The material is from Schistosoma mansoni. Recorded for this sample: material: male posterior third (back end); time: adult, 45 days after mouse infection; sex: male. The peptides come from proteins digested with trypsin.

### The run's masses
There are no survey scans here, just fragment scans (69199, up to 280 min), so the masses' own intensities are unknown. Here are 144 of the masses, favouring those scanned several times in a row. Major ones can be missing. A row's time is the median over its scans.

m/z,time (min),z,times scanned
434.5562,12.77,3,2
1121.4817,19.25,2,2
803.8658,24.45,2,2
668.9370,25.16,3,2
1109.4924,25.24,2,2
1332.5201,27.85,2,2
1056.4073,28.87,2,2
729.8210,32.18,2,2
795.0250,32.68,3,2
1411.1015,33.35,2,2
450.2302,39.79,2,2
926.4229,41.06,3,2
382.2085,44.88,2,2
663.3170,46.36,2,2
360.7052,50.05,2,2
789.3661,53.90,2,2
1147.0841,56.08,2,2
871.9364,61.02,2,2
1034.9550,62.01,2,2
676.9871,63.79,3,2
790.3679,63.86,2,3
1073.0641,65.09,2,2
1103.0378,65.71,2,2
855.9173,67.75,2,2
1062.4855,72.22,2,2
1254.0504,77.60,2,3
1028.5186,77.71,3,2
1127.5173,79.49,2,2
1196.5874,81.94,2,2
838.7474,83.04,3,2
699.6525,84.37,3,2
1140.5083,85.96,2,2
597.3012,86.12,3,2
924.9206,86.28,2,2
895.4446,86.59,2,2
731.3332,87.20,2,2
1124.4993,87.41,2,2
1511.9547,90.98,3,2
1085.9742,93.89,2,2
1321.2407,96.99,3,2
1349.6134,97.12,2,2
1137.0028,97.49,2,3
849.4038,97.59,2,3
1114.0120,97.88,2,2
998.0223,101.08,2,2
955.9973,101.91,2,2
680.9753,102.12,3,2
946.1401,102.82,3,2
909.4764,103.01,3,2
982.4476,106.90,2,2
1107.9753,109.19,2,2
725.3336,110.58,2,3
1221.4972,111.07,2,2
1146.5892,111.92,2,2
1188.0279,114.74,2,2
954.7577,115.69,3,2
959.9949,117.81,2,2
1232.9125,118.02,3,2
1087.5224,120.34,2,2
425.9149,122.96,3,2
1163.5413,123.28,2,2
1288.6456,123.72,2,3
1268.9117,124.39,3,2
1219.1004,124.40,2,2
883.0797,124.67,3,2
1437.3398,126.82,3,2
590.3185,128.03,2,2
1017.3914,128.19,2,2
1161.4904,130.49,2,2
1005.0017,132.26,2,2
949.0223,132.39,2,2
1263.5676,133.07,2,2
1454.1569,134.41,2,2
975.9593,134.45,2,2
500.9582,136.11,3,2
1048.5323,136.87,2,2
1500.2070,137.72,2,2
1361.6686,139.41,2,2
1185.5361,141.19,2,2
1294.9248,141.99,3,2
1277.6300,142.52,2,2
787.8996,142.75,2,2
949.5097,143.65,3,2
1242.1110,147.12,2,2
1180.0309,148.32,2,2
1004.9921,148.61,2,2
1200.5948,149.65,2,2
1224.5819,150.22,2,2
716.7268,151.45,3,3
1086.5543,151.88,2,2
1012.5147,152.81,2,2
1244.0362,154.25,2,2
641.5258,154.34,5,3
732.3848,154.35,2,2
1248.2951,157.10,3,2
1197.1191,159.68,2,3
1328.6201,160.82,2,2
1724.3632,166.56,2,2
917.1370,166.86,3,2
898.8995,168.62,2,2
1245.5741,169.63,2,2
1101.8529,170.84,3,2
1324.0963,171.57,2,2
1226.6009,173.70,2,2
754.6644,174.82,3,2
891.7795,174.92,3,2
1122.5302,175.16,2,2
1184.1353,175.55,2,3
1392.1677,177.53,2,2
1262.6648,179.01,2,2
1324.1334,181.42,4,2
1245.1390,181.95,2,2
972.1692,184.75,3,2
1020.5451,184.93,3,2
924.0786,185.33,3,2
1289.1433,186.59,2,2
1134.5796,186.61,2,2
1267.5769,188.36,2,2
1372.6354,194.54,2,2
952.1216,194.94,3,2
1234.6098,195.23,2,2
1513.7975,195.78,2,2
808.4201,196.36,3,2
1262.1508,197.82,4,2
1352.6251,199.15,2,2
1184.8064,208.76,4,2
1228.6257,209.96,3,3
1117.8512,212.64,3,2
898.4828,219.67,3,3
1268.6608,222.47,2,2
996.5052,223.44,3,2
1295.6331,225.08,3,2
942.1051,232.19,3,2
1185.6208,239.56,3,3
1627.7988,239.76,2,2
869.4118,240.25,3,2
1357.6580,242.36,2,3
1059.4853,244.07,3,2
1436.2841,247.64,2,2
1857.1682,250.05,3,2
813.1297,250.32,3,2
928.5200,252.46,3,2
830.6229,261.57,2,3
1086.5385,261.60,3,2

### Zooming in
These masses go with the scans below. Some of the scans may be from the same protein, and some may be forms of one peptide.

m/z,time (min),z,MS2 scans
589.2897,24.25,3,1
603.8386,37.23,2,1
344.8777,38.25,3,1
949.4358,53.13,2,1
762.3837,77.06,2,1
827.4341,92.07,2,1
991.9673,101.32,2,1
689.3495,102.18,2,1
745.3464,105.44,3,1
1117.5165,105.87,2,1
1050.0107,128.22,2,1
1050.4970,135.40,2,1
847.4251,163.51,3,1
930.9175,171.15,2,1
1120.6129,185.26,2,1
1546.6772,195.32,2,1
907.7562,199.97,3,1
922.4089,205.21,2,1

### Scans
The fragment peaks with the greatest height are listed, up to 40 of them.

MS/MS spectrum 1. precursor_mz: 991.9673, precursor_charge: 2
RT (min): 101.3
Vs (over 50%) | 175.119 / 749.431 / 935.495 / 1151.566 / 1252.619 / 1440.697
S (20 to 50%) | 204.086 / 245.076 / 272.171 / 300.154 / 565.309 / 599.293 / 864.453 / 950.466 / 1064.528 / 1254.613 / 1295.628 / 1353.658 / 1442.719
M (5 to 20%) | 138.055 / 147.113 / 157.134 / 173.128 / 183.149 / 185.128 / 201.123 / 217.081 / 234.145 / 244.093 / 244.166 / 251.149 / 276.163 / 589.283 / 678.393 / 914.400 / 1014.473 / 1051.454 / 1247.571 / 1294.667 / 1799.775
ID: LADENSTTSEADAINYIR
Chance of being right: 0.99
Protein: non-specific serine/threonine protein kinase (A0A5K4ELN3)
Fragment ions: 175.119 = y1, 565.309 = y4, 678.393 = y5, 749.431 = y6, 864.453 = y7, 935.495 = y8, 1064.528 = y9, 1151.566 = y10, 1252.619 = y11, 1353.658 = y12, 1440.697 = y13, 185.128 = b2, 300.154 = b3, 157.134 = a2, 217.081 = int(SE), 244.093 = int(EN), 245.076 = int(DE)

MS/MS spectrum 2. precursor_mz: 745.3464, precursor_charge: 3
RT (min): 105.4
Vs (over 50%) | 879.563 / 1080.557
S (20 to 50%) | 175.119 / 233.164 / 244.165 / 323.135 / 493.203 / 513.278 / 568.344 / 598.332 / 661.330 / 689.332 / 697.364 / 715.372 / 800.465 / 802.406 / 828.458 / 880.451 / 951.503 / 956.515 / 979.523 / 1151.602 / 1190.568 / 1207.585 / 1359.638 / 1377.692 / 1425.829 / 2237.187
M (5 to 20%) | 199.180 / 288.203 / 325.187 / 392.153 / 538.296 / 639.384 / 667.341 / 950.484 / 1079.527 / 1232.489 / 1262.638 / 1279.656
ID: EPNC[Carbamidomethyl]EVQGLQENTHYLFR
Chance of being right: 0.90
Protein: non-specific serine/threonine protein kinase (A0A5K4ELN3)
Fragment ions: 175.119 = y1, 598.332 = y4, 950.484 = y7, 1079.527 = y8, 1207.585 = y9, 1377.692 = y11, 1190.568 = y9-NH3, 323.135 = b3-H2O

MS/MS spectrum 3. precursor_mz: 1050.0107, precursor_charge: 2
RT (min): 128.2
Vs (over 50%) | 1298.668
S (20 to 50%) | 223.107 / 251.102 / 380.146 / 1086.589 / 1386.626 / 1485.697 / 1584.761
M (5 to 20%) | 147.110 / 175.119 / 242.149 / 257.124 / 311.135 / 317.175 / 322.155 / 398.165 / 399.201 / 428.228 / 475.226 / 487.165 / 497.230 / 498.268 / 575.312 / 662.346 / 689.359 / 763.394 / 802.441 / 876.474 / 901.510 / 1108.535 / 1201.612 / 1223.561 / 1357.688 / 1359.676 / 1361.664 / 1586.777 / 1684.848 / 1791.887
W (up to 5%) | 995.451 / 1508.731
ID: IQWYFNNQEITSNSNIK
Chance of being right: 0.90
Protein: non-specific serine/threonine protein kinase (A0A5K4ELN3)
Fragment ions: 575.312 = y5, 662.346 = y6, 763.394 = y7, 876.474 = y8, 1361.664 = y12, 1508.731 = y13, 242.149 = b2, 428.228 = b3

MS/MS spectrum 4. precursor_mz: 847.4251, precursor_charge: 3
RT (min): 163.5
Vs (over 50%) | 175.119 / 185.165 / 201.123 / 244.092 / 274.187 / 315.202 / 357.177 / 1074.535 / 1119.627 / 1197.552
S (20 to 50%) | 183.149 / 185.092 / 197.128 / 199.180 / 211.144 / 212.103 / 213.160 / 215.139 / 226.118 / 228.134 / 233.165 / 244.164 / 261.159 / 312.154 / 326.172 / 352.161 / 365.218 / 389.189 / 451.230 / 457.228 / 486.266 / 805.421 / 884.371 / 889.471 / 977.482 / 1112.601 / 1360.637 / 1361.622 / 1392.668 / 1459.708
ID: AASLNPVDSLLVYGYGSSSFHSLR
Chance of being right: 0.60
Runners-up: none of these 0.40
Protein: Zinc binding dehydrogenase, putative (G4LZ82), if the peptide is right
Fragment ions: 175.119 = y1, 977.482 = y9, 1197.552 = y11, 1360.637 = y12, 1459.708 = y13, 212.103 = b3-H2O, 1074.535 = b21-H2O(2+), 312.154 = int(PVD)

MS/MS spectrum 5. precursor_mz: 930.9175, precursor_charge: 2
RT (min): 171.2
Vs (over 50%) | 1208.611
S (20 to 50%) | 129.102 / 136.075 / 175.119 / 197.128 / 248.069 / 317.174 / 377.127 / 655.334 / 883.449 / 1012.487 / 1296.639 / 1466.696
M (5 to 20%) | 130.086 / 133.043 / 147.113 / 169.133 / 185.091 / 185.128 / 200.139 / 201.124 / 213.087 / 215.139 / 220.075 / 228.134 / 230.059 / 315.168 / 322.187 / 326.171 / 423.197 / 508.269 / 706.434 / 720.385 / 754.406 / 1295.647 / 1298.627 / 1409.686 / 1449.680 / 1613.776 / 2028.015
ID: C[Carbamidomethyl]SFGNSPVEEVFWFR
Chance of being right: 0.99
Protein: non-specific serine/threonine protein kinase (A0A5K4ELN3)
Fragment ions: 175.119 = y1, 322.187 = y2, 508.269 = y3, 655.334 = y4, 754.406 = y5, 883.449 = y6, 1012.487 = y7, 1208.611 = y9, 1295.647 = y10, 1409.686 = y11, 1466.696 = y12, 1613.776 = y13, 248.069 = b2, 1449.680 = y12-NH3, 230.059 = b2-H2O, 377.127 = b3-H2O, 133.043 = a1, 220.075 = a2, 169.133 = int(PV-CO), 185.091 = int(SP), 197.128 = int(PV), 326.171 = int(PVE)

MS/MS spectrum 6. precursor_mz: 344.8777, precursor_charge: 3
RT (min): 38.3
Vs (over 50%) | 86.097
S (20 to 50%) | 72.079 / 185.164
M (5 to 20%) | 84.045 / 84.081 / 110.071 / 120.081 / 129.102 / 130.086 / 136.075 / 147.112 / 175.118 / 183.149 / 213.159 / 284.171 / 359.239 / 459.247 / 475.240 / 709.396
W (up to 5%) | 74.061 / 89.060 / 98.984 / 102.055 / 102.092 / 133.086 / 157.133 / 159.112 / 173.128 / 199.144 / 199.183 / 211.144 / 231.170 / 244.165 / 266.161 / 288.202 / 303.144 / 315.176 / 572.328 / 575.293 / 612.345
ID: IPLPTQVHK
Chance of being right: 0.99
Protein: non-specific serine/threonine protein kinase (A0A5K4ELN3)
Fragment ions: 147.112 = y1, 74.061 = y1(2+), 284.171 = y2, 612.345 = y5, 709.396 = y6, 211.144 = b2, 129.102 = y1-H2O, 130.086 = y1-NH3, 266.161 = y2-H2O, 183.149 = a2, 72.079 = imm(V), 84.045 = imm(Q-NH3), 84.081 = imm(K-NH3), 86.097 = imm(L/I), 110.071 = imm(H)

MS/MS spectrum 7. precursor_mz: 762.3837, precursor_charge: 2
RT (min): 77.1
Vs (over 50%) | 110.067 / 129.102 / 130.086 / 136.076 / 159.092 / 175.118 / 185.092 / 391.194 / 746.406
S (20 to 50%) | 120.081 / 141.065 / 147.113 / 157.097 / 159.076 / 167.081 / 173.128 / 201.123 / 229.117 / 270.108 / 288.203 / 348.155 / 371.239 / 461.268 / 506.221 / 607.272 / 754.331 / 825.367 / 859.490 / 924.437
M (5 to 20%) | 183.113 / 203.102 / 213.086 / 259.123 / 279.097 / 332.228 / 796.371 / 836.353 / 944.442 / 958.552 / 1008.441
ID: GTEYDVLGLDEGKK
Chance of being right: 0.99
Protein: non-specific serine/threonine protein kinase (A0A5K4ELN3)
Fragment ions: 147.113 = y1, 332.228 = y3, 461.268 = y4, 746.406 = y7, 859.490 = y8, 958.552 = y9, 159.076 = b2, 129.102 = y1-H2O, 130.086 = y1-NH3, 141.065 = b2-H2O, 270.108 = b3-H2O, 136.076 = imm(Y)

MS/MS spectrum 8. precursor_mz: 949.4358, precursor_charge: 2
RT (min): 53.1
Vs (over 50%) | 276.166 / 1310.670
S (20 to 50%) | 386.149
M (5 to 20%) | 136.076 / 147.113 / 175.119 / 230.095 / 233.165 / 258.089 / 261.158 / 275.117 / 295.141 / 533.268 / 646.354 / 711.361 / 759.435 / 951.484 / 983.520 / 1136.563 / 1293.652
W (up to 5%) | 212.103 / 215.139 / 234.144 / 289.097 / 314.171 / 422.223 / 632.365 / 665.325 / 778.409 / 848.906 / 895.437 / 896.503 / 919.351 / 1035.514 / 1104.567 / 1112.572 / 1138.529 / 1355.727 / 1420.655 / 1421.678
ID: SDPC[Carbamidomethyl]QPTESHLIAADTR
Chance of being right: 0.99
Protein: non-specific serine/threonine protein kinase (A0A5K4ELN3)
Fragment ions: 175.119 = y1, 276.166 = y2, 533.268 = y5, 646.354 = y6, 759.435 = y7, 896.503 = y8, 983.520 = y9, 1112.572 = y10, 1310.670 = y12, 1293.652 = y12-NH3, 711.361 = y13-NH3(2+), 230.095 = int(PC[Carbamidomethyl]-CO), 258.089 = int(PC[Carbamidomethyl]), 289.097 = int(C[Carbamidomethyl]Q), 386.149 = int(PC[Carbamidomethyl]Q), 665.325 = int(PTESHL)

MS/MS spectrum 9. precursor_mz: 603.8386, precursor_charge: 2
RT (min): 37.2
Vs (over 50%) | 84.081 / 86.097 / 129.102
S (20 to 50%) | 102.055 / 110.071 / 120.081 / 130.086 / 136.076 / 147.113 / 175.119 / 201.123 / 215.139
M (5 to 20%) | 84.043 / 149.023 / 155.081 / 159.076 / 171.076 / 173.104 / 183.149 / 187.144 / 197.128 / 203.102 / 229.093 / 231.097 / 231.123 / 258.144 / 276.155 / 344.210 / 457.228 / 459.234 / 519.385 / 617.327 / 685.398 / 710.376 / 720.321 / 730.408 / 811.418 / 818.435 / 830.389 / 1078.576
ID: KGPITGYTIEK
Chance of being right: 0.99
Protein: non-specific serine/threonine protein kinase (A0A5K4ELN3)
Fragment ions: 147.113 = y1, 276.155 = y2, 710.376 = y6, 811.418 = y7, 1078.576 = y10, 818.435 = b8, 129.102 = y1-H2O, 130.086 = y1-NH3, 258.144 = y2-H2O, 84.043 = imm(E-H2O), 84.081 = imm(K-NH3), 86.097 = imm(L/I), 102.055 = imm(E), 136.076 = imm(Y)

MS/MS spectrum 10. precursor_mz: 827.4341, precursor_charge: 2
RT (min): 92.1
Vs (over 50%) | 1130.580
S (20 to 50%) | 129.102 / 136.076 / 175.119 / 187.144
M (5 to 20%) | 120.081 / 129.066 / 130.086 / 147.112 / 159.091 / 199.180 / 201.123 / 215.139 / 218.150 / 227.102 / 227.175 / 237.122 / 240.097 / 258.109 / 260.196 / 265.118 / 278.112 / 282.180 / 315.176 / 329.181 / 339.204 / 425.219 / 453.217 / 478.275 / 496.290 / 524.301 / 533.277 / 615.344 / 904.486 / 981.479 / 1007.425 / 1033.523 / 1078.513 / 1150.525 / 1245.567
ID: VSLSHPEFAAPEITR
Chance of being right: 0.90
Protein: non-specific serine/threonine protein kinase (A0A5K4ELN3)
Fragment ions: 175.119 = y1, 615.344 = y5, 904.486 = y8, 1033.523 = y9, 1130.580 = y10, 282.180 = b3-H2O, 120.081 = imm(F)

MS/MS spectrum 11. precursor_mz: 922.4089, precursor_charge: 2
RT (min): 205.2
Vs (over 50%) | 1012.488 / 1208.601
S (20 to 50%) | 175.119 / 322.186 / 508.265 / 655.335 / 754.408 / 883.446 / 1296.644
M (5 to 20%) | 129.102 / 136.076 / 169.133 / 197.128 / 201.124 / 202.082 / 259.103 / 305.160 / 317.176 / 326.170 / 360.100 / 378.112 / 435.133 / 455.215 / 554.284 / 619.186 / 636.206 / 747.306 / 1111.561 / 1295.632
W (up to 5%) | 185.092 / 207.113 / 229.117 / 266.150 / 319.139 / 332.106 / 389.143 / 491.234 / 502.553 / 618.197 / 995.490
Relative to scan 5, the neutral mass is about 17.02 Da lighter. Recurring here: that scan's y2, y3, y4, y5, y6, y7, y9 and y10.
ID: C[Pyro-carbamidomethyl]SFGNSPVEEVFWFR
Chance of being right: 0.70
Runners-up: none of these 0.30
Protein: non-specific serine/threonine protein kinase (A0A5K4ELN3), if the peptide is right
Fragment ions: 175.119 = y1, 322.186 = y2, 508.265 = y3, 655.335 = y4, 754.408 = y5, 883.446 = y6, 1012.488 = y7, 1111.561 = y8, 1208.601 = y9, 1295.632 = y10, 378.112 = b3, 435.133 = b4, 636.206 = b6, 305.160 = y2-NH3, 491.234 = y3-NH3, 360.100 = b3-H2O, 618.197 = b6-H2O, 619.186 = b6-NH3, 169.133 = int(PV-CO), 185.092 = int(SP), 197.128 = int(PV), 201.124 = int(VE-CO), 202.082 = int(NS), 229.117 = int(VE), 259.103 = int(GNS), 319.139 = int(FGN), 326.170 = int(PVE), 455.215 = int(PVEE), 554.284 = int(PVEEV)

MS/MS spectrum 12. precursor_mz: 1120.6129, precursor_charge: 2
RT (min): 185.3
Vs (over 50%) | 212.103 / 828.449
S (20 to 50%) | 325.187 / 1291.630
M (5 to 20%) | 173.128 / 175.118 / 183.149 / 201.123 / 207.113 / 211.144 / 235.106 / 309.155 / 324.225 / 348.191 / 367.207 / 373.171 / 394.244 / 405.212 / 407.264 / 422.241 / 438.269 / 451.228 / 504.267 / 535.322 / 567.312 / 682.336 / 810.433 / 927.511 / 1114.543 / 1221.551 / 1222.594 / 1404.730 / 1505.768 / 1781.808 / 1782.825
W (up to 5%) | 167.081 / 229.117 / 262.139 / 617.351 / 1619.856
ID: VTPNPILTLSYNVPNLIEDK
Chance of being right: 0.90
Protein: non-specific serine/threonine protein kinase (A0A5K4ELN3)
Fragment ions: 262.139 = y2, 504.267 = y4, 617.351 = y5, 828.449 = y7, 927.511 = y8, 1291.630 = y11, 1404.730 = y12, 1505.768 = y13, 201.123 = b2, 373.171 = y3-H2O, 810.433 = y7-H2O, 173.128 = a2, 309.155 = int(PNP), 324.225 = int(PIL), 325.187 = int(NPI), 422.241 = int(PNPI), 438.269 = int(NPIL), 535.322 = int(PNPIL), 567.312 = int(PNLIE), 682.336 = int(PNLIED)

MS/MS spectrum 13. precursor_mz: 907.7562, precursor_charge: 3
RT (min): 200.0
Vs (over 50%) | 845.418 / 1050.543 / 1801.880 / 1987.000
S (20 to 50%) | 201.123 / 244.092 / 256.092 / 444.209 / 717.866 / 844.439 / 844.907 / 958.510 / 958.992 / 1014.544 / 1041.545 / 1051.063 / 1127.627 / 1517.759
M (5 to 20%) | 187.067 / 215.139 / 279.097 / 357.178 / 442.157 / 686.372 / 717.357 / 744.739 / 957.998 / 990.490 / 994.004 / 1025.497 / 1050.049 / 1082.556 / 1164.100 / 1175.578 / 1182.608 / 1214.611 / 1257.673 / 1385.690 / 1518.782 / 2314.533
ID: GESVYDYYDIMEELGIGTFGAVHR
Chance of being right: 0.60
Runners-up: none of these 0.40
Protein: non-specific serine/threonine protein kinase (A0A5K4ELN3), if the peptide is right
Fragment ions: 686.372 = y6, 844.439 = y8, 1014.544 = y10, 1127.627 = y11, 256.092 = b3-H2O

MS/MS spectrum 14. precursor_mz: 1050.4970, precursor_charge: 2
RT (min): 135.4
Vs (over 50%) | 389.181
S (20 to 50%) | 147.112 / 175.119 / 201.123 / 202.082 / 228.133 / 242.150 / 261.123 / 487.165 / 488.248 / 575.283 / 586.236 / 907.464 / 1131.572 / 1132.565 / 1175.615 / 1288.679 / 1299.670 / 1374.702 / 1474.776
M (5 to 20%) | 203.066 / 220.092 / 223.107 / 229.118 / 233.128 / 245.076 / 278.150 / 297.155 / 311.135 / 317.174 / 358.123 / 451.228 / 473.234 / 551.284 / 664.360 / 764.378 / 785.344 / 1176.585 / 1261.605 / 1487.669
ID: unknown

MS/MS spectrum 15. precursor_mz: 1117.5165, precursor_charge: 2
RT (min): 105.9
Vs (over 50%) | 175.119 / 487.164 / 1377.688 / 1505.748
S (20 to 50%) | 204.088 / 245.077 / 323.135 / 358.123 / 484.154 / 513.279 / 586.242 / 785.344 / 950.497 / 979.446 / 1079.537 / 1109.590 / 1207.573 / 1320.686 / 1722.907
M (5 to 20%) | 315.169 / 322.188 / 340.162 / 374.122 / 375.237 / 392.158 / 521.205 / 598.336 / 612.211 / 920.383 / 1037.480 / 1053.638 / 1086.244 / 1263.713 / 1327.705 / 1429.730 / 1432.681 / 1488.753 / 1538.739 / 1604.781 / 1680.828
Same neutral mass as scan 2, at another charge and at about the same time. The peaks in common include scan 2's y1, y4, y7, y8, y9 and y11.
ID: EPNC[Carbamidomethyl]EVQGLQENTHYLFR
Chance of being right: 0.99
Protein: non-specific serine/threonine protein kinase (A0A5K4ELN3)
Fragment ions: 175.119 = y1, 322.188 = y2, 598.336 = y4, 950.497 = y7, 1079.537 = y8, 1207.573 = y9, 1320.686 = y10, 1377.688 = y11, 1505.748 = y12, 1488.753 = y12-NH3, 323.135 = b3-H2O, 484.154 = b4-NH3, 612.211 = b5-H2O

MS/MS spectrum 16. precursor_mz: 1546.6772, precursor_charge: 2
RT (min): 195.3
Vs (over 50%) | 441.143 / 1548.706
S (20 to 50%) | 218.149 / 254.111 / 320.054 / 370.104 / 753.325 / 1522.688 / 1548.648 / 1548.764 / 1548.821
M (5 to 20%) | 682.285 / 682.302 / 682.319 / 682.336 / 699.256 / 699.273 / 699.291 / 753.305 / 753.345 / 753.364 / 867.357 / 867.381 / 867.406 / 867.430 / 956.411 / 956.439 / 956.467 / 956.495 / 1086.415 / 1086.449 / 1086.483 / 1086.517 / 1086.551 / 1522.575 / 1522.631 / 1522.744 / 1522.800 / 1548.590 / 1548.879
ID: ITTSEDGEFSYLEVFDSSFANAGDYEAK
Chance of being right: 0.60
Runners-up: none of these 0.40
Protein: non-specific serine/threonine protein kinase (A0A5K4ELN3), if the peptide is right
Fragment ions: 218.149 = y2, 682.302 = y6, 753.345 = y7, 867.381 = y8

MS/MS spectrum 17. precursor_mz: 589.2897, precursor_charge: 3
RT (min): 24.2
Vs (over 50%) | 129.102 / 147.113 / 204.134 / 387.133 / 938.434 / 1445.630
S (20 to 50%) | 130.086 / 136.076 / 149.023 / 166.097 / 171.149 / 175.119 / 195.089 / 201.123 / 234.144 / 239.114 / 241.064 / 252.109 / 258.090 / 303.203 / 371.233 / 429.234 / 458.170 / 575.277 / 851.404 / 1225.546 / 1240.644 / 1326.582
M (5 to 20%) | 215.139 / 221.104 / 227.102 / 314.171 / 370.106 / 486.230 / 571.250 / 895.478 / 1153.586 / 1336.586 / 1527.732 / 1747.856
ID: HTTADSPGRPNVDDVGK
Chance of being right: 0.90
Protein: non-specific serine/threonine protein kinase (A0A5K4ELN3)
Fragment ions: 147.113 = y1, 204.134 = y2, 303.203 = y3, 1153.586 = y11, 1527.732 = y15, 239.114 = b2, 129.102 = y1-H2O, 130.086 = y1-NH3, 221.104 = b2-H2O, 1445.630 = b14-H2O

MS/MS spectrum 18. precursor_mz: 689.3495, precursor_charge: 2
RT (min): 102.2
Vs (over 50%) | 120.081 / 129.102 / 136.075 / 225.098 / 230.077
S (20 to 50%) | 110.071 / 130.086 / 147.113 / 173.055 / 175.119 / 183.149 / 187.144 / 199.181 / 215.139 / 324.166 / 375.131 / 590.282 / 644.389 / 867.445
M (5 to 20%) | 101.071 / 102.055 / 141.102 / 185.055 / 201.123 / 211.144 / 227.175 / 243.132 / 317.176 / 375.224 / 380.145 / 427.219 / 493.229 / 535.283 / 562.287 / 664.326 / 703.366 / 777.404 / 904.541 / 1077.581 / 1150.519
ID: DGGAPITDYIVEK
Chance of being right: 0.99
Protein: non-specific serine/threonine protein kinase (A0A5K4ELN3)
Fragment ions: 147.113 = y1, 375.224 = y3, 867.445 = y7, 1077.581 = y9, 173.055 = b2, 230.077 = b3, 129.102 = y1-H2O, 130.086 = y1-NH3, 380.145 = int(TDY), 427.219 = int(PITD), 493.229 = int(ITDY), 590.282 = int(PITDY), 703.366 = int(PITDYI), 102.055 = imm(E), 136.075 = imm(Y)

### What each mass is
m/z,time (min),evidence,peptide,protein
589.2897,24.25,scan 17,HTTADSPGRPNVDDVGK,non-specific serine/threonine protein kinase (A0A5K4ELN3)
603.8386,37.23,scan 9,KGPITGYTIEK,non-specific serine/threonine protein kinase (A0A5K4ELN3)
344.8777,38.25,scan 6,IPLPTQVHK,non-specific serine/threonine protein kinase (A0A5K4ELN3)
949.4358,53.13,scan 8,SDPC[Carbamidomethyl]QPTESHLIAADTR,non-specific serine/threonine protein kinase (A0A5K4ELN3)
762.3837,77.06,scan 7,GTEYDVLGLDEGKK,non-specific serine/threonine protein kinase (A0A5K4ELN3)
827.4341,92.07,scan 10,VSLSHPEFAAPEITR,non-specific serine/threonine protein kinase (A0A5K4ELN3)
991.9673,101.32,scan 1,LADENSTTSEADAINYIR,non-specific serine/threonine protein kinase (A0A5K4ELN3)
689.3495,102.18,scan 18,DGGAPITDYIVEK,non-specific serine/threonine protein kinase (A0A5K4ELN3)
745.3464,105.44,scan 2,EPNC[Carbamidomethyl]EVQGLQENTHYLFR,non-specific serine/threonine protein kinase (A0A5K4ELN3)
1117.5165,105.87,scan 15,EPNC[Carbamidomethyl]EVQGLQENTHYLFR,non-specific serine/threonine protein kinase (A0A5K4ELN3)
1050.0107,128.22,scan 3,IQWYFNNQEITSNSNIK,non-specific serine/threonine protein kinase (A0A5K4ELN3)
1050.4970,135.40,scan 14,unknown,-
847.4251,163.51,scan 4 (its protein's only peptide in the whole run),AASLNPVDSLLVYGYGSSSFHSLR (uncertain),"Zinc binding dehydrogenase, putative (G4LZ82), if the peptide is right (rests on one peptide)"
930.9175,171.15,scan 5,C[Carbamidomethyl]SFGNSPVEEVFWFR,non-specific serine/threonine protein kinase (A0A5K4ELN3)
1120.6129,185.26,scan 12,VTPNPILTLSYNVPNLIEDK,non-specific serine/threonine protein kinase (A0A5K4ELN3)
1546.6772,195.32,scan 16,ITTSEDGEFSYLEVFDSSFANAGDYEAK (uncertain),"non-specific serine/threonine protein kinase (A0A5K4ELN3), if the peptide is right"
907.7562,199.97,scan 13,GESVYDYYDIMEELGIGTFGAVHR (uncertain),"non-specific serine/threonine protein kinase (A0A5K4ELN3), if the peptide is right"
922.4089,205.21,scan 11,C[Pyro-carbamidomethyl]SFGNSPVEEVFWFR (uncertain),"non-specific serine/threonine protein kinase (A0A5K4ELN3), if the peptide is right"

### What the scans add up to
- Scans 1, 2, 3, 5, 6, 7, 8, 9, 10, 12, 15, 17 and 18: 12 peptides of non-specific serine/threonine protein kinase (A0A5K4ELN3). These scans cover residues 3582-3598, 3714-3726, 4218-4228, 4446-4459, 4941-4958, 5035-5054, 5357-5373, 5408-5416, 5510-5527, 5580-5594, 6088-6104 and 6309-6323 of its 6393 residues. Scans 11, 13 and 16 may belong here too.